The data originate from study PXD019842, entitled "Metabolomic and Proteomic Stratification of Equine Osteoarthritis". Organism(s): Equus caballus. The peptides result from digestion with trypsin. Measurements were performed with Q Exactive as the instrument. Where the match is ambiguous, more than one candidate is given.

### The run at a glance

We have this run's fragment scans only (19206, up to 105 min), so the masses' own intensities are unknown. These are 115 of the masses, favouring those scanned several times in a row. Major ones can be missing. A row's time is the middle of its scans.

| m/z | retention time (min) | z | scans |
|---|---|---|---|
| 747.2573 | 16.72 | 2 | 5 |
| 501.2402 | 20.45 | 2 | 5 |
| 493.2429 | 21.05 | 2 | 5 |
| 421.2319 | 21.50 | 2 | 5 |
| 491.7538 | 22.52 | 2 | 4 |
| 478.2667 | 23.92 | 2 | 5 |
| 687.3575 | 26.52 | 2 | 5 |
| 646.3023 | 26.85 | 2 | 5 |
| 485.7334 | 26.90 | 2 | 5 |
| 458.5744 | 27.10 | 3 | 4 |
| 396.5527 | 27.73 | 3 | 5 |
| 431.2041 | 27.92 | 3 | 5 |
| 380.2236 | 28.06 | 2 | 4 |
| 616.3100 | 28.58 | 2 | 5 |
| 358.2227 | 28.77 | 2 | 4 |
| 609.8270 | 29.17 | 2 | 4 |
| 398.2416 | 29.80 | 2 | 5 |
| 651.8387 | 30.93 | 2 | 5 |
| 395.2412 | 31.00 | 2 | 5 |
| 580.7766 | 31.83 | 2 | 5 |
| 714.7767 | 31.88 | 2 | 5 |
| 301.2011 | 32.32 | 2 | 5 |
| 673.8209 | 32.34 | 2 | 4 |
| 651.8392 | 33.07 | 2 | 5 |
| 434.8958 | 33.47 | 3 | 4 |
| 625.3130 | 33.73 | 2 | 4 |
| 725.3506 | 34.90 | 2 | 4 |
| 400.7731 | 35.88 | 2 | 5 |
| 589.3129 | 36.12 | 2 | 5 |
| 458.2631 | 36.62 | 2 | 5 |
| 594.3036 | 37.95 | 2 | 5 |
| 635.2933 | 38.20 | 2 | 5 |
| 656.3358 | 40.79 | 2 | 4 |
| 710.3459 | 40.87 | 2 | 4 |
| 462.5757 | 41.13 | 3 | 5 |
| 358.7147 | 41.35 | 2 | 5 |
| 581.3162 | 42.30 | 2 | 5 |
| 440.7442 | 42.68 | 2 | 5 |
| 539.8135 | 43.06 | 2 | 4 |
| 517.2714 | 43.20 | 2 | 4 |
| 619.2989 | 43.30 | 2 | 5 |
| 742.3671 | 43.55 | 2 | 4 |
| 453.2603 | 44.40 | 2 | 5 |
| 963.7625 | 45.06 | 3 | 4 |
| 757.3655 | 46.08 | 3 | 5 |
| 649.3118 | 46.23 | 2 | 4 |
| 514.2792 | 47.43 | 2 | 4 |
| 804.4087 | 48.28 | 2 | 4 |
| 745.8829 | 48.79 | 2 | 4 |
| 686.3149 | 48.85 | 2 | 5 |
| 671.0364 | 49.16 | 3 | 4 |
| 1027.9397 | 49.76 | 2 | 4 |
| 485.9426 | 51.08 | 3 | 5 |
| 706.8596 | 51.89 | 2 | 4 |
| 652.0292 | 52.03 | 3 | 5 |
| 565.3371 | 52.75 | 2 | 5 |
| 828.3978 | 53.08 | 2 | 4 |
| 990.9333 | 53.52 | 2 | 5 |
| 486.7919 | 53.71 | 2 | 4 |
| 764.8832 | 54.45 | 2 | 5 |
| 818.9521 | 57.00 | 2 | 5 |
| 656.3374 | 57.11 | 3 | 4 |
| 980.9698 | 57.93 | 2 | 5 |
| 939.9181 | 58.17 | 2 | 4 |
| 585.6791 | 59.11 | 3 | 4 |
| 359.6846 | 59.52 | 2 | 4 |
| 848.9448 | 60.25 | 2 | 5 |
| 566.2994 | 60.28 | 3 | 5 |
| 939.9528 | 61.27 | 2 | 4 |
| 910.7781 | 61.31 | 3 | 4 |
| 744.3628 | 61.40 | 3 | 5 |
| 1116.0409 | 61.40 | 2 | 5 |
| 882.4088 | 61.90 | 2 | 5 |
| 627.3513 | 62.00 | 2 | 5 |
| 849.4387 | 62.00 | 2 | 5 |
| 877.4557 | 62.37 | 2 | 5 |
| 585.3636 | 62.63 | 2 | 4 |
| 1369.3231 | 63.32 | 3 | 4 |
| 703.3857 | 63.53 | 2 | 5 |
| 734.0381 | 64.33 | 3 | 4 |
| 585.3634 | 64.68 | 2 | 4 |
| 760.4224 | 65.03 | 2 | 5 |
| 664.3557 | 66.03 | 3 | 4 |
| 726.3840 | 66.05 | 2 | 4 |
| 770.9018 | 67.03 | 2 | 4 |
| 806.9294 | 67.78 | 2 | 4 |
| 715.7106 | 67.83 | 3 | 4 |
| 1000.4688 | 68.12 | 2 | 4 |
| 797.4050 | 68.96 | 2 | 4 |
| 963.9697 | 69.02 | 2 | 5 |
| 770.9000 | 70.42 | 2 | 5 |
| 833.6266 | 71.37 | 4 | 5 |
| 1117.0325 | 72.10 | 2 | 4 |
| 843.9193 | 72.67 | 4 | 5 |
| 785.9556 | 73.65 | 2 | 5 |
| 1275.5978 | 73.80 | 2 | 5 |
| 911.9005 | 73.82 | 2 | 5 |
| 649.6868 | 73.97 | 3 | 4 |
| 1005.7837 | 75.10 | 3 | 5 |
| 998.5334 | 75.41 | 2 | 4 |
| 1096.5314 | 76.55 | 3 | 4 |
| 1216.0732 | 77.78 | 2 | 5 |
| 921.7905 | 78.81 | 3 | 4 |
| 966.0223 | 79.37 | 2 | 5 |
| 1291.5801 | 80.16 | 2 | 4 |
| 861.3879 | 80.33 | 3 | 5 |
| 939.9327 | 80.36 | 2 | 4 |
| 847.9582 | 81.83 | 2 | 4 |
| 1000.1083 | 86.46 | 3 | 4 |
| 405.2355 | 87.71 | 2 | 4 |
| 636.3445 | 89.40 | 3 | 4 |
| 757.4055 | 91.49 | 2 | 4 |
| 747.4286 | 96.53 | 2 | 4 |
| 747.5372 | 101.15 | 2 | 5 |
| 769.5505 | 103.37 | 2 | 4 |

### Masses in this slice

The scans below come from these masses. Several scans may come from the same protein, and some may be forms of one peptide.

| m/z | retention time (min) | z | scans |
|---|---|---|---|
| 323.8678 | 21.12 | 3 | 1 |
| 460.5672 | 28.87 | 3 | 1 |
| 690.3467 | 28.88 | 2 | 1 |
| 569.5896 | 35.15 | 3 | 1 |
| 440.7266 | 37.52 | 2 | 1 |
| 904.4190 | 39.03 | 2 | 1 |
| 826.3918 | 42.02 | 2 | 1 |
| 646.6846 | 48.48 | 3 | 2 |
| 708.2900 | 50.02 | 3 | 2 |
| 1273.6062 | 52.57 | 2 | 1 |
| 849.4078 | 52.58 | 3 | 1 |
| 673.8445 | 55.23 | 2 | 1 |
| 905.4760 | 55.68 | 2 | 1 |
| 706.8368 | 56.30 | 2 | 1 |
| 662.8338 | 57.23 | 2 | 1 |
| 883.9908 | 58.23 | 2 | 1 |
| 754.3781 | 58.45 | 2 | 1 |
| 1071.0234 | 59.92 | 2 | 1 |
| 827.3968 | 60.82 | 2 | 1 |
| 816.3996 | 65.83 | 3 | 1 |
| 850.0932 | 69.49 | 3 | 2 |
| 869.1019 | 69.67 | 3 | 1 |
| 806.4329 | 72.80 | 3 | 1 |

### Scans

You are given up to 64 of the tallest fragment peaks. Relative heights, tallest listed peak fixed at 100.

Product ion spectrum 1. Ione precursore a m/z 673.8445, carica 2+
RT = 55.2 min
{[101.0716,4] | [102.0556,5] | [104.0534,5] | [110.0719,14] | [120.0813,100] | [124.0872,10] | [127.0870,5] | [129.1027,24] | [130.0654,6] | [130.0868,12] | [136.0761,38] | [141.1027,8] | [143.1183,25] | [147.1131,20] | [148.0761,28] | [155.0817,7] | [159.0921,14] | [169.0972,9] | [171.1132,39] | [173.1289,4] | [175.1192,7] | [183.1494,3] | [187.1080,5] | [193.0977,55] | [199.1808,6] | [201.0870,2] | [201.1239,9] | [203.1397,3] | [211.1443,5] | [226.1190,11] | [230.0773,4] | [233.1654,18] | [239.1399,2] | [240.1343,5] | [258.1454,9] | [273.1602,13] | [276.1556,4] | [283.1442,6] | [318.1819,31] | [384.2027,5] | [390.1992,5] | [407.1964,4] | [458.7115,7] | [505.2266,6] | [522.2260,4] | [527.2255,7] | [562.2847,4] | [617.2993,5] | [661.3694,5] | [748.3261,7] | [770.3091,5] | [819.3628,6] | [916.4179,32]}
Putative IDs: {"AVFIPAGWDNEK": 0.99}
Peak assignments: 102.0556: Imm-E, 120.0813: Imm-F, 129.1027: y1-H2O, 130.0868: y1-NH3, 141.1027: internal PA-CO, 143.1183: a2, 147.1131: y1, 159.0921: Imm-W, 169.0972: internal PA, 171.1132: b2, 183.1494: internal IP-CO, 211.1443: internal IP, 226.1190: internal PAG, 230.0773: internal DN, 258.1454: y2-H2O, 276.1556: y2, 318.1819: b3, 390.1992: y3, 458.7115: y8++, 505.2266: y4, 527.2255: internal PAGWD, 748.3261: y6, 819.3628: y7, 916.4179: y8

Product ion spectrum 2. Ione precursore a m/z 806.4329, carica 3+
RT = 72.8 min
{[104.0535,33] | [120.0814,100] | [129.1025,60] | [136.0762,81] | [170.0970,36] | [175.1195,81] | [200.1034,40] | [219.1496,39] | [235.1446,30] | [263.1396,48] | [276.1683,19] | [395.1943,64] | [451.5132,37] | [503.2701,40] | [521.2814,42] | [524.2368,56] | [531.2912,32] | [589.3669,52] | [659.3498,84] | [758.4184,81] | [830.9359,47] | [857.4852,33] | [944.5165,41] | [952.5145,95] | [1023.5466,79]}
Putative IDs: {"FVAAQAAVPPAEELAFTDSLITR": 0.90}
Peak assignments: 120.0814: Imm-F, 175.1195: y1, 200.1034: internal AQ, 219.1496: a2, 276.1683: y2, 395.1943: internal PPAE, 503.2701: y9-H2O++, 524.2368: internal PPAEE, 589.3669: y5, 659.3498: b7, 758.4184: b8, 952.5145: b10, 1023.5466: b11

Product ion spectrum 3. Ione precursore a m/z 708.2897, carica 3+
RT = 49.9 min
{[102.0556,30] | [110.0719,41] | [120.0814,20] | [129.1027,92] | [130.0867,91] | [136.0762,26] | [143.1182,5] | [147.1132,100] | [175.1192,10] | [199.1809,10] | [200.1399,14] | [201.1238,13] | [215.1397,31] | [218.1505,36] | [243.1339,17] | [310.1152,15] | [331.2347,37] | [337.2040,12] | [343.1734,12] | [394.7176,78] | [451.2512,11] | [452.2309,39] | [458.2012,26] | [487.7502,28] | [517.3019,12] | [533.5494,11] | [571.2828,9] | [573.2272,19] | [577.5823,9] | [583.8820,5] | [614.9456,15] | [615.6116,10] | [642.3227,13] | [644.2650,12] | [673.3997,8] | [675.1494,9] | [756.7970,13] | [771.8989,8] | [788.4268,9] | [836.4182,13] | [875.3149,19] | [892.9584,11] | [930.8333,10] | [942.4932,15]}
Putative IDs: no peptide assigned

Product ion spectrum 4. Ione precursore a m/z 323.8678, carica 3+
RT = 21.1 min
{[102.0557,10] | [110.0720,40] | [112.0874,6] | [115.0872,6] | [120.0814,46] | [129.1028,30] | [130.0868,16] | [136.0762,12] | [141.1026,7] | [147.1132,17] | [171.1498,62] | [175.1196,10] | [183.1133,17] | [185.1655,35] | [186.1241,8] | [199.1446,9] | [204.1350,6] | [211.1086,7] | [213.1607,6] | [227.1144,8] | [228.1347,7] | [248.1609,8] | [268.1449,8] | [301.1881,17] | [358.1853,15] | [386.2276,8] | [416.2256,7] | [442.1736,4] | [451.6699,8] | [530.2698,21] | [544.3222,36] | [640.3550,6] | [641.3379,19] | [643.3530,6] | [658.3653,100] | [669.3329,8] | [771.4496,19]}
Putative IDs: {"VVLNSRPGK": 0.99}
Peak assignments: 112.0874: Imm-R-NH3, 129.1028: y1-H2O, 130.0868: y1-NH3, 147.1132: y1, 171.1498: a2, 185.1655: internal VL-CO, 186.1241: y2-H2O, 199.1446: b2, 204.1350: y2, 213.1607: internal VL, 228.1347: internal LN, 301.1881: y3, 358.1853: internal NSR, 386.2276: y7++, 544.3222: y5, 640.3550: y6-H2O, 641.3379: y6-NH3, 658.3653: y6, 771.4496: y7

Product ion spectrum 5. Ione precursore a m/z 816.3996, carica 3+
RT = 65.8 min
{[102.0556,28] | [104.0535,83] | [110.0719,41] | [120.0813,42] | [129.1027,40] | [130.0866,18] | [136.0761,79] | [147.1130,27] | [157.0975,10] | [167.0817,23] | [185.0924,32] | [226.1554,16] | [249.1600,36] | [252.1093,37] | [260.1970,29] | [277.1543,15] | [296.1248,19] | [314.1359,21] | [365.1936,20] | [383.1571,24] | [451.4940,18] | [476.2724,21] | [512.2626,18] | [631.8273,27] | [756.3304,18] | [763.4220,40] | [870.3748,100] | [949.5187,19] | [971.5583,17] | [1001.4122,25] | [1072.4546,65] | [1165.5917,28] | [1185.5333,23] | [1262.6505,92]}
Putative IDs: {"HNLFEDNMALPSESVSSLTDLK": 0.99}
Peak assignments: 102.0556: Imm-E, 104.0535: Imm-M, 110.0719: Imm-H, 120.0813: Imm-F, 129.1027: y1-H2O, 130.0866: y1-NH3, 147.1130: y1, 157.0975: internal PS-CO, 167.0817: internal PS-H2O, 185.0924: internal PS, 252.1093: b2, 260.1970: y2, 296.1248: internal PSE-H2O, 314.1359: internal PSE, 365.1936: b3, 476.2724: y4, 512.2626: b4, 631.8273: y12++, 756.3304: b6, 763.4220: y7, 870.3748: b7, 949.5187: y9, 1001.4122: b8, 1072.4546: b9, 1165.5917: y11, 1185.5333: b10, 1262.6505: y12

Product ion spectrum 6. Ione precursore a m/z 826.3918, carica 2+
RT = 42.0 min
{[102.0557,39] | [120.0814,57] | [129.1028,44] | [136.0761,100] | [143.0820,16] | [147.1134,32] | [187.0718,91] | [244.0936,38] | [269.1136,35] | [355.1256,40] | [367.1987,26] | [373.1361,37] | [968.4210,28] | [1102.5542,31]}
Putative IDs: {"EGGEIVVTDM(ox)DTIEK": 0.90}
Peak assignments: 102.0557: a1, 129.1028: y1-H2O, 147.1134: y1, 187.0718: b2, 244.0936: b3, 355.1256: b4-H2O, 373.1361: b4, 968.4210: y8

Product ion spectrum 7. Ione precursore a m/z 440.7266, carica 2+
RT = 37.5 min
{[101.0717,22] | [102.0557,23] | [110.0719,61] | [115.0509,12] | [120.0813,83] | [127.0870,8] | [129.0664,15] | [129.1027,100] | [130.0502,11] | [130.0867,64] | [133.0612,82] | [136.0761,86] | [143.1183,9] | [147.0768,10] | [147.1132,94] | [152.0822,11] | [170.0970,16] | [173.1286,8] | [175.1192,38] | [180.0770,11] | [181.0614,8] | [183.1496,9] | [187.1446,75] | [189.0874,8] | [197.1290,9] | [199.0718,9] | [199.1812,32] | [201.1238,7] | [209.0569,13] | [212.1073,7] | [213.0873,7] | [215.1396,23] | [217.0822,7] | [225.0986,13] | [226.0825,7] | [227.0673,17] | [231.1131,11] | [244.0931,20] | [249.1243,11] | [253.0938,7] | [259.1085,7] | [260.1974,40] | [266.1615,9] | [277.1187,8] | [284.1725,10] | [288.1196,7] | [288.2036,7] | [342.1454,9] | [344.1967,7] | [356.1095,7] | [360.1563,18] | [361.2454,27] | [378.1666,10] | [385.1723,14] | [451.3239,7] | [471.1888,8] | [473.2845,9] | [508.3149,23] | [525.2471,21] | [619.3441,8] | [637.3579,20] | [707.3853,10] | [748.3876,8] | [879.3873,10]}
Putative IDs: {"DQEFTIK": 0.99}
Peak assignments: 101.0717: Imm-Q, 102.0557: Imm-E, 120.0813: Imm-F, 129.1027: y1-H2O, 130.0867: y1-NH3, 147.1132: y1, 226.0825: b2-H2O, 227.0673: b2-NH3, 244.0931: b2, 260.1974: y2, 356.1095: b3-NH3, 360.1563: internal EFT-H2O, 361.2454: y3, 378.1666: internal EFT, 508.3149: y4, 619.3441: y5-H2O, 637.3579: y5, 748.3876: y6-NH3

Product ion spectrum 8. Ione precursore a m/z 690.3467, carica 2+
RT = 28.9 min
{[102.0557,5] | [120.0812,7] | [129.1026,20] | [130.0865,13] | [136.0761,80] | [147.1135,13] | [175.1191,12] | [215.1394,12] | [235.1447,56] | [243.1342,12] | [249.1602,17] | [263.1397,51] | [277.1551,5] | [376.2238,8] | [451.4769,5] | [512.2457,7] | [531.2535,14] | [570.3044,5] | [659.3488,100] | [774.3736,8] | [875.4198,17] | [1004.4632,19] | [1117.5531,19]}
Putative IDs: {"VYLETDPSGRDK": 0.99}
Peak assignments: 102.0557: Imm-E, 129.1026: y1-H2O, 130.0865: y1-NH3, 136.0761: Imm-Y, 147.1135: y1, 215.1394: internal LE-CO, 235.1447: a2, 243.1342: internal LE, 249.1602: internal YL-CO, 263.1397: b2, 277.1551: internal YL, 376.2238: b3, 659.3488: y6, 774.3736: y7, 875.4198: y8, 1004.4632: y9, 1117.5531: y10

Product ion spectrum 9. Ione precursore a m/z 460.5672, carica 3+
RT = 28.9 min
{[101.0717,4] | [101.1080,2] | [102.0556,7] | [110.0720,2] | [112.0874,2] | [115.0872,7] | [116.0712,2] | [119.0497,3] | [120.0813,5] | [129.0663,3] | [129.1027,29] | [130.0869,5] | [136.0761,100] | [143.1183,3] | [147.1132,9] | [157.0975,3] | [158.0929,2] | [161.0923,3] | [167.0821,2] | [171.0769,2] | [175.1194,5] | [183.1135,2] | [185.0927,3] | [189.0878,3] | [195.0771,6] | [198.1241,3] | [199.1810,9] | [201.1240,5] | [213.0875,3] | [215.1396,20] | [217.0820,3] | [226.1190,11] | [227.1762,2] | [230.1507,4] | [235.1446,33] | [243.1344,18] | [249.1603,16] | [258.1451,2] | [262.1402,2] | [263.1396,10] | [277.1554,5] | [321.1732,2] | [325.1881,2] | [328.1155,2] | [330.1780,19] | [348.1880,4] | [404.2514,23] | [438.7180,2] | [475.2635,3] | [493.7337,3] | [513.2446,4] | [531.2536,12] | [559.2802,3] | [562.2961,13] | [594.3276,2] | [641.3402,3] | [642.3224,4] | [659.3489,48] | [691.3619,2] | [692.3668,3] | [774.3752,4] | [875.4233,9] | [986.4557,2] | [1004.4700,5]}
Same neutral mass as scan 8, in a different charge state and at about the same time. The peaks in common include that scan's b2, y1, y6, y7, y8 and y9.
Putative IDs: {"VYLETDPSGRDK": 0.99}
Peak assignments: 101.1080: Imm-K, 102.0556: Imm-E, 112.0874: Imm-R-NH3, 129.1027: y1-H2O, 130.0869: y1-NH3, 136.0761: Imm-Y, 147.1132: y1, 157.0975: internal PS-CO, 167.0821: internal PS-H2O, 185.0927: internal PS, 189.0878: internal TD-CO, 213.0875: internal DP, 215.1396: internal LE-CO, 217.0820: internal TD, 235.1446: a2, 243.1344: internal LE, 249.1603: internal YL-CO, 262.1402: y2, 263.1396: b2, 277.1554: internal YL, 321.1732: y6-H2O++, 330.1780: y6++, 475.2635: y4, 493.7337: y9-H2O++, 513.2446: internal PSGRD, 559.2802: y10++, 562.2961: y5, 641.3402: y6-H2O, 642.3224: y6-NH3, 659.3489: y6, 774.3752: y7, 875.4233: y8, 986.4557: y9-H2O, 1004.4700: y9

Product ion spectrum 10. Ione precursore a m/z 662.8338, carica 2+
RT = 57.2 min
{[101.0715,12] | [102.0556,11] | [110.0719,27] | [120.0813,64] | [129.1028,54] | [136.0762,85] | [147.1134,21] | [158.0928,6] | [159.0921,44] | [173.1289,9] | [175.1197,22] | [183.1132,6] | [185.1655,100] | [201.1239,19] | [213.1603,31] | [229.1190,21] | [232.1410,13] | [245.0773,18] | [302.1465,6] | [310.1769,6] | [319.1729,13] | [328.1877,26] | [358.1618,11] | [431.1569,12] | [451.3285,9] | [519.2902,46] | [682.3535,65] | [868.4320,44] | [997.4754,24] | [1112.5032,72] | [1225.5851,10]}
Putative IDs: {"VLDEWYSLSGR": 0.99}
Peak assignments: 102.0556: Imm-E, 136.0762: Imm-Y, 158.0928: y1-NH3, 159.0921: Imm-W, 173.1289: internal SL-CO, 175.1197: y1, 183.1132: internal SL-H2O, 185.1655: a2, 201.1239: internal SL, 213.1603: b2, 229.1190: internal LD, 232.1410: y2, 245.0773: internal DE, 302.1465: y3-NH3, 310.1769: b3-H2O, 319.1729: y3, 328.1877: b3, 358.1618: internal LDE, 431.1569: internal DEW, 519.2902: y5, 682.3535: y6, 868.4320: y7, 997.4754: y8, 1112.5032: y9, 1225.5851: y10

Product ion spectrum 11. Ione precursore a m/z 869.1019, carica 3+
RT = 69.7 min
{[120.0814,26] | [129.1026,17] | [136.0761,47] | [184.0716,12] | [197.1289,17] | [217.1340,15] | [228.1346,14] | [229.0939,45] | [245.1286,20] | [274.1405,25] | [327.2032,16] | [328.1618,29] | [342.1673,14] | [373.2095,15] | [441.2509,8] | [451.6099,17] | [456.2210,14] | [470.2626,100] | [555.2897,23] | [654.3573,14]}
Putative IDs: {"(cam)-GNVQVVIPFLTESYNSSQDPPEK": 0.40, "another sequence or form": 0.60}
Peak assignments: 120.0814: Imm-F, 129.1026: y1-H2O, 136.0761: Imm-Y, 217.1340: internal PF-CO, 228.1346: internal VQ, 229.0939: b2, 245.1286: internal PF, 327.2032: internal VQV, 328.1618: b3, 373.2095: y3, 456.2210: b4, 470.2626: y4, 555.2897: b5, 654.3573: b6

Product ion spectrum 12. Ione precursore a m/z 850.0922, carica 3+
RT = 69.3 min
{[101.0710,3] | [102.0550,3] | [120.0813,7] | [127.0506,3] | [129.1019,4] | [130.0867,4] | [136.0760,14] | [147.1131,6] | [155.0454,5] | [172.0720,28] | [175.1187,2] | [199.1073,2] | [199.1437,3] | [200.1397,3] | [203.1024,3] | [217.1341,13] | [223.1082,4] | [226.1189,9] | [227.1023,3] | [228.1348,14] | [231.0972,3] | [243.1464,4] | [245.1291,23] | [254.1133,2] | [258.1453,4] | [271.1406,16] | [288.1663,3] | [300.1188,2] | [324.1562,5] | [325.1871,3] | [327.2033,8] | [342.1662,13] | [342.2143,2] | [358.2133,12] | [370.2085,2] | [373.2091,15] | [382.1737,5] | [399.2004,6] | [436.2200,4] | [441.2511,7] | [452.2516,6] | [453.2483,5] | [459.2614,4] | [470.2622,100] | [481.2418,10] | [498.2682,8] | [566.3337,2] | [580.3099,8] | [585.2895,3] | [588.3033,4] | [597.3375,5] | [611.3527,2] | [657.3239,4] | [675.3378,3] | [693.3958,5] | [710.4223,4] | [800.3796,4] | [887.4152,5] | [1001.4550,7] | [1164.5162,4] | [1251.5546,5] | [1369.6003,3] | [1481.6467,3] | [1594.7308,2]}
Putative IDs: {"GNVQVVIPFLTESYNSSQDPPEK": 0.99}
Peak assignments: 101.0710: Imm-Q, 102.0550: Imm-E, 120.0813: Imm-F, 129.1019: y1-H2O, 130.0867: y1-NH3, 136.0760: Imm-Y, 147.1131: y1, 155.0454: b2-NH3, 172.0720: b2, 199.1073: internal PE-CO, 199.1437: internal VV, 200.1397: internal VQ-CO, 203.1024: internal TE-CO, 217.1341: internal PF-CO, 227.1023: internal PE, 228.1348: internal VQ, 231.0972: internal TE, 243.1464: a3, 245.1291: internal PF, 254.1133: b3-NH3, 258.1453: y2-H2O, 271.1406: b3, 324.1562: internal PPE, 327.2033: internal VQV, 358.2133: internal IPF, 373.2091: y3, 382.1737: b4-NH3, 399.2004: b4, 452.2516: y4-H2O, 459.2614: internal PFLT, 470.2622: y4, 481.2418: b5-NH3, 498.2682: b5, 580.3099: b6-NH3, 585.2895: y5, 588.3033: internal PFLTE, 597.3375: b6, 675.3378: internal PFLTES, 693.3958: b7-NH3, 710.4223: b7, 800.3796: y7, 887.4152: y8, 1001.4550: y9, 1164.5162: y10, 1251.5546: y11, 1481.6467: y13, 1594.7308: y14

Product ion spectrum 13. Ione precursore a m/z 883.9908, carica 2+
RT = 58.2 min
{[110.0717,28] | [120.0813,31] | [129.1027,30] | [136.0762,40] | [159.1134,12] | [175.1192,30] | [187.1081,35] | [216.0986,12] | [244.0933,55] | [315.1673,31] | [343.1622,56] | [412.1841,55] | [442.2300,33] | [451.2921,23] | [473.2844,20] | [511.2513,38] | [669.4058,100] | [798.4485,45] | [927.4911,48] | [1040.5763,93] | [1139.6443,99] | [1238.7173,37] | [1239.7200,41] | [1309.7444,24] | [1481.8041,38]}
Putative IDs: {"VSVN(deam)GAVVLEEPVGQLR": 0.90}
Peak assignments: 159.1134: a2, 175.1192: y1, 187.1081: b2, 244.0933: internal N(deam)GA, 343.1622: internal VN(deam)GA, 473.2844: y4, 511.2513: b6-H2O, 669.4058: y6, 798.4485: y7, 927.4911: y8, 1040.5763: y9, 1139.6443: y10, 1238.7173: y11, 1239.7200: y11 isotope, 1309.7444: y12, 1481.8041: y14

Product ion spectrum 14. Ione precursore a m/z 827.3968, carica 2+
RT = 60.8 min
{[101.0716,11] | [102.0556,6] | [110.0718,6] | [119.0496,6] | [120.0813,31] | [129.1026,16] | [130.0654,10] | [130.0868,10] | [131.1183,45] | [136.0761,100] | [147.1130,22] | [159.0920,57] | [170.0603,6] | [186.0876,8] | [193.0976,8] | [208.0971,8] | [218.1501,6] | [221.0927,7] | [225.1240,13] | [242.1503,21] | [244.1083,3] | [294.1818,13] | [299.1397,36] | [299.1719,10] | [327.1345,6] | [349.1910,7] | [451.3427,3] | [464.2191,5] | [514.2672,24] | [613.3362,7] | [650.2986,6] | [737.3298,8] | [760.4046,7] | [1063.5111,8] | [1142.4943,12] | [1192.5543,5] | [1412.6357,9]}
Putative IDs: {"LQGYESTDFVGYFK": 0.99}
Peak assignments: 101.0716: Imm-Q, 102.0556: Imm-E, 120.0813: Imm-F, 129.1026: y1-H2O, 130.0868: y1-NH3, 136.0761: Imm-Y, 147.1130: y1, 186.0876: internal QG, 193.0976: internal GY-CO, 221.0927: internal GY, 225.1240: b2-NH3, 242.1503: b2, 294.1818: y2, 299.1719: b3, 514.2672: y4, 613.3362: y5, 760.4046: y6, 1063.5111: y9, 1192.5543: y10, 1412.6357: y12

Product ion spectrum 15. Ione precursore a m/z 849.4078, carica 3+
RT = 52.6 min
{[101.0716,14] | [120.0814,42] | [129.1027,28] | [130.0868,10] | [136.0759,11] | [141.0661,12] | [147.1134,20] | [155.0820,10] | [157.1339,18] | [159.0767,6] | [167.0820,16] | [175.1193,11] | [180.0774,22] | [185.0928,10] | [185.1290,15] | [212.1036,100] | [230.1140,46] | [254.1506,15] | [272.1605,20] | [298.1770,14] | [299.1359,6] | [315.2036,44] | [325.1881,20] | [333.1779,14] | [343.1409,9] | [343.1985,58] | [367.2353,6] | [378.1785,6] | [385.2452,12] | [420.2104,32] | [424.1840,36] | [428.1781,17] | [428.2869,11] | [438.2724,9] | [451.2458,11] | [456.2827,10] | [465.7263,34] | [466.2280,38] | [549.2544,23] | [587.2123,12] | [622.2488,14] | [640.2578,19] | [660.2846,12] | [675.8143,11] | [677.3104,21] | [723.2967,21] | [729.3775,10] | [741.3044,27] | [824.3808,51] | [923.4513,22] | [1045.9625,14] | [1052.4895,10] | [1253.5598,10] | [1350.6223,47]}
Putative IDs: {"ASAILPGGPDSETPSNEVFQESGEK": 0.99}
Peak assignments: 101.0716: Imm-Q, 120.0814: Imm-F, 129.1027: y1-H2O, 130.0868: y1-NH3, 141.0661: b2-H2O, 147.1134: y1, 155.0820: internal PG, 157.1339: internal AI-CO, 159.0767: b2, 167.0820: internal PS-H2O, 185.0928: internal PS, 185.1290: internal AI, 212.1036: b3-H2O, 230.1140: b3, 254.1506: internal SAI-H2O, 272.1605: internal SAI, 299.1359: internal PSN, 315.2036: a4, 325.1881: b4-H2O, 333.1779: y3, 343.1985: b4, 385.2452: internal SAIL, 420.2104: y4, 424.1840: internal PGGPD, 428.1781: internal PSNE, 428.2869: a5, 438.2724: b5-H2O, 456.2827: b5, 549.2544: y5, 660.2846: y6-NH3, 675.8143: y12++, 677.3104: y6, 824.3808: y7, 923.4513: y8, 1045.9625: y20++, 1052.4895: y9, 1253.5598: y11, 1350.6223: y12

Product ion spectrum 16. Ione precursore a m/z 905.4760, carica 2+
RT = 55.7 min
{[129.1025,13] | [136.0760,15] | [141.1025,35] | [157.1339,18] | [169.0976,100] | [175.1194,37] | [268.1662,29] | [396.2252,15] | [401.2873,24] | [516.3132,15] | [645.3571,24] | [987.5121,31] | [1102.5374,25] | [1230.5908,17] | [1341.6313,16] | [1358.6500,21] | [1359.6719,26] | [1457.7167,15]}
Putative IDs: {"ALPAVQQDNLDEDLIR": 0.99}
Peak assignments: 141.1025: internal PA-CO, 157.1339: a2, 169.0976: internal PA, 175.1194: y1, 268.1662: internal PAV, 396.2252: internal PAVQ, 401.2873: y3, 516.3132: y4, 645.3571: y5, 987.5121: y8, 1102.5374: y9, 1230.5908: y10, 1341.6313: y11-NH3, 1358.6500: y11, 1457.7167: y12

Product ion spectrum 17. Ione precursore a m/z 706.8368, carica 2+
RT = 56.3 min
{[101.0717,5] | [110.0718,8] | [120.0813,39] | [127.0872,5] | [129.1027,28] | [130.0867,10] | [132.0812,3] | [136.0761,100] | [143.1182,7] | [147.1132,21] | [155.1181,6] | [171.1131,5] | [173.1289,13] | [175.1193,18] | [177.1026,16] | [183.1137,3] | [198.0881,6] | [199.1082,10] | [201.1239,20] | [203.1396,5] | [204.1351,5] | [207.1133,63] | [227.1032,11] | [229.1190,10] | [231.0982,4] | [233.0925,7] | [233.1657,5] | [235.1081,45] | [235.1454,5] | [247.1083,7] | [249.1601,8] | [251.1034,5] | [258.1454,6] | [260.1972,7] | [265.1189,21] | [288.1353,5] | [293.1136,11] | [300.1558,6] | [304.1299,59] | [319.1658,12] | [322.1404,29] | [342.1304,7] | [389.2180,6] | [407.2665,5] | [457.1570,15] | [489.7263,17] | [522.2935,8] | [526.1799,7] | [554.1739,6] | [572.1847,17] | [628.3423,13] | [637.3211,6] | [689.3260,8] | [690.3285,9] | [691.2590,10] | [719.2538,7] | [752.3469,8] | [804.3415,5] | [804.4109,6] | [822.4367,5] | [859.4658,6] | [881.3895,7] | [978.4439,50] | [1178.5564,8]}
Putative IDs: {"AYSLPEDDDFLK": 0.99}
Peak assignments: 120.0813: Imm-F, 129.1027: y1-H2O, 130.0867: y1-NH3, 136.0761: Imm-Y, 147.1132: y1, 173.1289: internal SL-CO, 183.1137: internal SL-H2O, 199.1082: internal PE-CO, 201.1239: internal SL, 207.1133: a2, 227.1032: internal PE, 233.0925: internal YS-H2O, 235.1081: b2, 251.1034: internal YS, 260.1972: y2, 304.1299: b3-H2O, 322.1404: b3, 342.1304: internal PED, 407.2665: y3, 457.1570: internal PEDD, 489.7263: y8++, 522.2935: y4, 572.1847: internal PEDDD, 637.3211: y5, 719.2538: internal PEDDDF, 752.3469: y6, 881.3895: y7, 978.4439: y8, 1178.5564: y10

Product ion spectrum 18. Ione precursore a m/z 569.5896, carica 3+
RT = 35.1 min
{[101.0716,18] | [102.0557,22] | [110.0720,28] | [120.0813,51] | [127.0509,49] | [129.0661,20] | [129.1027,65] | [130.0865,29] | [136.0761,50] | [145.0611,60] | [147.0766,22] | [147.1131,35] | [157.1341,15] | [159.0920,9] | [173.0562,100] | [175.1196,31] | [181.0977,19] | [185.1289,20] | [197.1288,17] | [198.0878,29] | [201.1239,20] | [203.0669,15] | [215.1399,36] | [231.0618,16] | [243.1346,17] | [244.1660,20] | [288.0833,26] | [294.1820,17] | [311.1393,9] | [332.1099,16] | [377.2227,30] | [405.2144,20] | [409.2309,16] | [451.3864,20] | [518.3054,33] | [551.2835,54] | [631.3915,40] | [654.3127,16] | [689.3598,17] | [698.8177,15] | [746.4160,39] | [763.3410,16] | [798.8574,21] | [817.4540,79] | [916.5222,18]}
Putative IDs: {"DGDGDDDTVADITNRK": 0.99}
Peak assignments: 129.1027: y1-H2O, 130.0865: y1-NH3, 145.0611: a2, 147.1131: y1, 173.0562: b2, 288.0833: b3, 332.1099: internal DDT, 409.2309: y7++, 518.3054: y4, 631.3915: y5, 746.4160: y6, 817.4540: y7, 916.5222: y8

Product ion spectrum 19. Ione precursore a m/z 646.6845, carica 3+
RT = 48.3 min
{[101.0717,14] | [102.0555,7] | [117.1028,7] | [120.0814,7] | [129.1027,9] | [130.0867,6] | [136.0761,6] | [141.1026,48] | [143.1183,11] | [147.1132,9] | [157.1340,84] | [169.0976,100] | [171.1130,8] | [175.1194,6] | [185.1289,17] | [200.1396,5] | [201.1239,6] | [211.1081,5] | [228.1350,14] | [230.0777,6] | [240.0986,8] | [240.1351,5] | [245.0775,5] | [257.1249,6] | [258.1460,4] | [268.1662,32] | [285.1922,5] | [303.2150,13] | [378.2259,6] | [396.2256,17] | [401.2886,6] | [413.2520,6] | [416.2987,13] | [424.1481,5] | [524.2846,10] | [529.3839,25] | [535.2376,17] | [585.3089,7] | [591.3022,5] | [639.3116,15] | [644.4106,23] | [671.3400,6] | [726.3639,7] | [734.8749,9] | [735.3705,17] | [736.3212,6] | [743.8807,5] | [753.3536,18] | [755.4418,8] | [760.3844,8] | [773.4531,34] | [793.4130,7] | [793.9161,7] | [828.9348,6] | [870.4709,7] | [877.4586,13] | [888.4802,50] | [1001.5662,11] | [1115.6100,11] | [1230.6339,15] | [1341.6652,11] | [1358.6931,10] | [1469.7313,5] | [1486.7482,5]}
Against scan 16, this peptide measures about 128.09 Da heavier. Shifted by that mass: scan 16's y1 to 303.2150 (y2 here), y3 to 529.3839 (y4 here), y4 to 644.4106 (y5 here), y5 to 773.4531 (y6 here), y8 to 1115.6100 (y9 here).
Putative IDs: {"ALPAVQQDNLDEDLIRK": 0.99}
Peak assignments: 101.0717: Imm-Q, 102.0555: Imm-E, 129.1027: y1-H2O, 130.0867: y1-NH3, 141.1026: internal PA-CO, 143.1183: internal AV-CO, 147.1132: y1, 157.1340: a2, 169.0976: internal PA, 171.1130: internal AV, 185.1289: b2, 200.1396: y3-NH3++, 228.1350: internal VQ, 230.0777: internal DN, 245.0775: internal DE, 257.1249: internal QQ, 268.1662: internal PAV, 303.2150: y2, 378.2259: y6-H2O++, 396.2256: internal PAVQ, 416.2987: y3, 524.2846: internal PAVQQ, 529.3839: y4, 585.3089: y15+++, 639.3116: internal PAVQQD, 644.4106: y5, 671.3400: y11-NH3++, 734.8749: y12-H2O++, 735.3705: y12-NH3++, 743.8807: y12++, 755.4418: y6-H2O, 773.4531: y6, 793.4130: y13++, 793.9161: y13++ isotope, 828.9348: y14++, 870.4709: y7-H2O, 877.4586: y15++, 888.4802: y7, 1001.5662: y8, 1115.6100: y9, 1230.6339: y10, 1341.6652: y11-NH3, 1358.6931: y11, 1469.7313: y12-NH3, 1486.7482: y12

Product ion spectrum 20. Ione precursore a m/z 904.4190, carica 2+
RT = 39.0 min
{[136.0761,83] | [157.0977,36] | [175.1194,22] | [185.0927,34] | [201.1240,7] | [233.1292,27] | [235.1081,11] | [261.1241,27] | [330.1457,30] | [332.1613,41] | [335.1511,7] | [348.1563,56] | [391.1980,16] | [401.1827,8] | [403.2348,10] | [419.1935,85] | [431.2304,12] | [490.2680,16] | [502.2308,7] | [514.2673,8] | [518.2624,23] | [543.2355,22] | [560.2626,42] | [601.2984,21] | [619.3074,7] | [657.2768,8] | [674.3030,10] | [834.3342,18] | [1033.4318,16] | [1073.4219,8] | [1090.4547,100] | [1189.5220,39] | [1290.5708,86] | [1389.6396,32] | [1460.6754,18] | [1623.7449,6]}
Putative IDs: {"SPYAVTVGQAC(cam)NPGAC(cam)R": 0.99}
Peak assignments: 136.0761: Imm-Y, 157.0977: a2, 175.1194: y1, 185.0927: b2, 201.1240: internal VT, 233.1292: internal PY-CO, 235.1081: internal YA, 261.1241: internal PY, 330.1457: b3-H2O, 332.1613: internal PYA, 335.1511: y2, 348.1563: b3, 391.1980: a4, 401.1827: b4-H2O, 419.1935: b4, 431.2304: internal PYAV, 490.2680: a5, 518.2624: b5, 543.2355: y5-NH3, 560.2626: y5, 601.2984: b6-H2O, 619.3074: b6, 657.2768: y6-NH3, 674.3030: y6, 834.3342: y7, 1033.4318: y9, 1073.4219: y10-NH3, 1090.4547: y10, 1189.5220: y11, 1290.5708: y12, 1389.6396: y13, 1460.6754: y14, 1623.7449: y15

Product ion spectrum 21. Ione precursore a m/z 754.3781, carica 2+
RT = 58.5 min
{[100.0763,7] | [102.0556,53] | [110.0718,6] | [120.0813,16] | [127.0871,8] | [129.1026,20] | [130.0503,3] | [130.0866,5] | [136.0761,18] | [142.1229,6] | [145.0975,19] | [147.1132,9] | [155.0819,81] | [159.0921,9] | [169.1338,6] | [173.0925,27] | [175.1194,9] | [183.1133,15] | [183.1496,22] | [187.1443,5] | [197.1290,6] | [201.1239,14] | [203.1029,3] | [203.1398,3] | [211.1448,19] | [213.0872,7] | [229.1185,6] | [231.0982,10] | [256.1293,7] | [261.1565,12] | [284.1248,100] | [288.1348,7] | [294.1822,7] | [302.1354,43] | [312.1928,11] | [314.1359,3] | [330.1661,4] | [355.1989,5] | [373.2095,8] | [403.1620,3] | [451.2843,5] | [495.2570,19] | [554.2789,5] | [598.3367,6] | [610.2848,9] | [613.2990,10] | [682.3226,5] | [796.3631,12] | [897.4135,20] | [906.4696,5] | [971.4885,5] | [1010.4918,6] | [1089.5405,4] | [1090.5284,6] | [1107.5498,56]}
Putative IDs: {"ATEVPLTWDSFNK": 0.99}
Peak assignments: 102.0556: Imm-E, 120.0813: Imm-F, 129.1026: y1-H2O, 130.0866: y1-NH3, 145.0975: a2, 147.1132: y1, 155.0819: b2-H2O, 159.0921: Imm-W, 169.1338: internal VP-CO, 173.0925: b2, 183.1496: internal PL-CO, 197.1290: internal VP, 201.1239: internal EV-CO, 203.1029: internal TE-CO, 211.1448: internal PL, 213.0872: internal TE-H2O, 229.1185: internal EV, 231.0982: internal TE, 261.1565: y2, 284.1248: b3-H2O, 288.1348: internal TW, 294.1822: internal PLT-H2O, 302.1354: b3, 312.1928: internal PLT, 330.1661: internal TEV, 403.1620: internal TWD, 495.2570: y4, 554.2789: y9++, 610.2848: y5, 613.2990: internal PLTWD, 796.3631: y6, 897.4135: y7, 1010.4918: y8, 1089.5405: y9-H2O, 1090.5284: y9-NH3, 1107.5498: y9

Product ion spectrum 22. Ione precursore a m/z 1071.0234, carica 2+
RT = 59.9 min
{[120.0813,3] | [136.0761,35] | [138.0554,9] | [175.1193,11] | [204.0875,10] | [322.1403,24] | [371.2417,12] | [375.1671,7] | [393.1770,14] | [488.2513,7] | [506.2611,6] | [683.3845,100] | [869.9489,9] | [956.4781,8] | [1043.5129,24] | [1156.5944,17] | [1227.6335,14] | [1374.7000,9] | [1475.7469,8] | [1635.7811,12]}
Putative IDs: {"SAYALC(cam)TFALSTGDPSQPVR": 0.99}
Peak assignments: 120.0813: Imm-F, 136.0761: Imm-Y, 175.1193: y1, 322.1403: b3, 371.2417: y3, 375.1671: b4-H2O, 393.1770: b4, 488.2513: b5-H2O, 506.2611: b5, 683.3845: y6, 956.4781: y9, 1043.5129: y10, 1156.5944: y11, 1227.6335: y12, 1374.7000: y13, 1475.7469: y14, 1635.7811: y15

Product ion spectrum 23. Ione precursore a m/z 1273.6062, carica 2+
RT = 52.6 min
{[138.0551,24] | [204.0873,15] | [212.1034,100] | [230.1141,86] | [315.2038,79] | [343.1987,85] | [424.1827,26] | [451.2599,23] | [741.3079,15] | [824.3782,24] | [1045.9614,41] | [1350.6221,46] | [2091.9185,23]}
Same neutral mass as scan 15, at another charge and at about the same time. Recurring here: scan 15's b3, b4, y7, y12 and y20++.
Putative IDs: {"ASAILPGGPDSETPSNEVFQESGEK": 0.60, "another sequence or form": 0.40}
Peak assignments: 212.1034: b3-H2O, 230.1141: b3, 315.2038: a4, 343.1987: b4, 424.1827: internal PGGPD, 824.3782: y7, 1045.9614: y20++, 1350.6221: y12

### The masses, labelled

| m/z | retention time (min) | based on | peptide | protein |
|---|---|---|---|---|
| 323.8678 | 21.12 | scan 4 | VVLNSRPGK | PTGR2 |
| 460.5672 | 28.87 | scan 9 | VYLETDPSGRDK | SCIN |
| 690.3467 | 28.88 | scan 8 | VYLETDPSGRDK | SCIN |
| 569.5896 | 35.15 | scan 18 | DGDGDDDTVADITNRK | SCIN |
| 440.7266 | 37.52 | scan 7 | DQEFTIK | FLNA |
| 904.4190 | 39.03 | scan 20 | SPYAVTVGQAC(cam)NPGAC(cam)R | FLNA |
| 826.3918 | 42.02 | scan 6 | EGGEIVVTDM(ox)DTIEK | UBA1 |
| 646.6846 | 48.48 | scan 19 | ALPAVQQDNLDEDLIRK | UBA1 |
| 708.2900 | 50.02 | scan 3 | unlabelled | - |
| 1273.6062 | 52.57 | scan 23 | ASAILPGGPDSETPSNEVFQESGEK (uncertain) | NIBAN1, if the peptide is right |
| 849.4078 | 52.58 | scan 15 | ASAILPGGPDSETPSNEVFQESGEK | NIBAN1 |
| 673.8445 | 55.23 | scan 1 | AVFIPAGWDNEK | DYNC1LI2 |
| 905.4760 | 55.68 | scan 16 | ALPAVQQDNLDEDLIR | UBA1 |
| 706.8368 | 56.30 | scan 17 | AYSLPEDDDFLK | CCDC93 |
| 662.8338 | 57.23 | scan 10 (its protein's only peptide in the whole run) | VLDEWYSLSGR | TOLLIP (rests on one peptide) |
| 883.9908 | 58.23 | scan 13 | VSVN(deam)GAVVLEEPVGQLR | PFAS |
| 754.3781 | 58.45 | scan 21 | ATEVPLTWDSFNK | SCIN |
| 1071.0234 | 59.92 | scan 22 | SAYALC(cam)TFALSTGDPSQPVR | ITPA |
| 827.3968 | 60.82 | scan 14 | LQGYESTDFVGYFK | SCIN |
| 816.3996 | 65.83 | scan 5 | HNLFEDNMALPSESVSSLTDLK | NIBAN1 |
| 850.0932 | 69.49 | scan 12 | GNVQVVIPFLTESYNSSQDPPEK | UBA1 |
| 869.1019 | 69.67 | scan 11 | (cam)-GNVQVVIPFLTESYNSSQDPPEK (only a guess) | UBA1, if the peptide is right |
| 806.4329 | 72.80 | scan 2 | FVAAQAAVPPAEELAFTDSLITR | RABGGTA |

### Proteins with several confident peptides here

- Scans 5 and 15: 2 peptides of Niban apoptosis regulator 1 (NIBAN1, A0A9L0THA7). These scans cover residues 566-587 and 601-625 of its 937 residues. Scan 23 may belong here too.
- Scans 6, 12, 16 and 19: 4 peptides of Ubiquitin-like modifier-activating enzyme 1 (UBA1, A0A9L0SGW6). These scans cover residues 329-345, 456-470 and 565-587 of its 1018 residues. Scan 11 may belong here too.
- Scans 7 and 20: 2 peptides of Filamin A (FLNA, F7BH02). These scans cover residues 468-484 and 988-994 of its 2647 residues.
- Scans 8, 9, 14, 18 and 21: 4 peptides of Scinderin (SCIN, A0A3Q2KS36). These scans cover residues 99-112, 150-162, 232-247 and 676-687 of its 714 residues.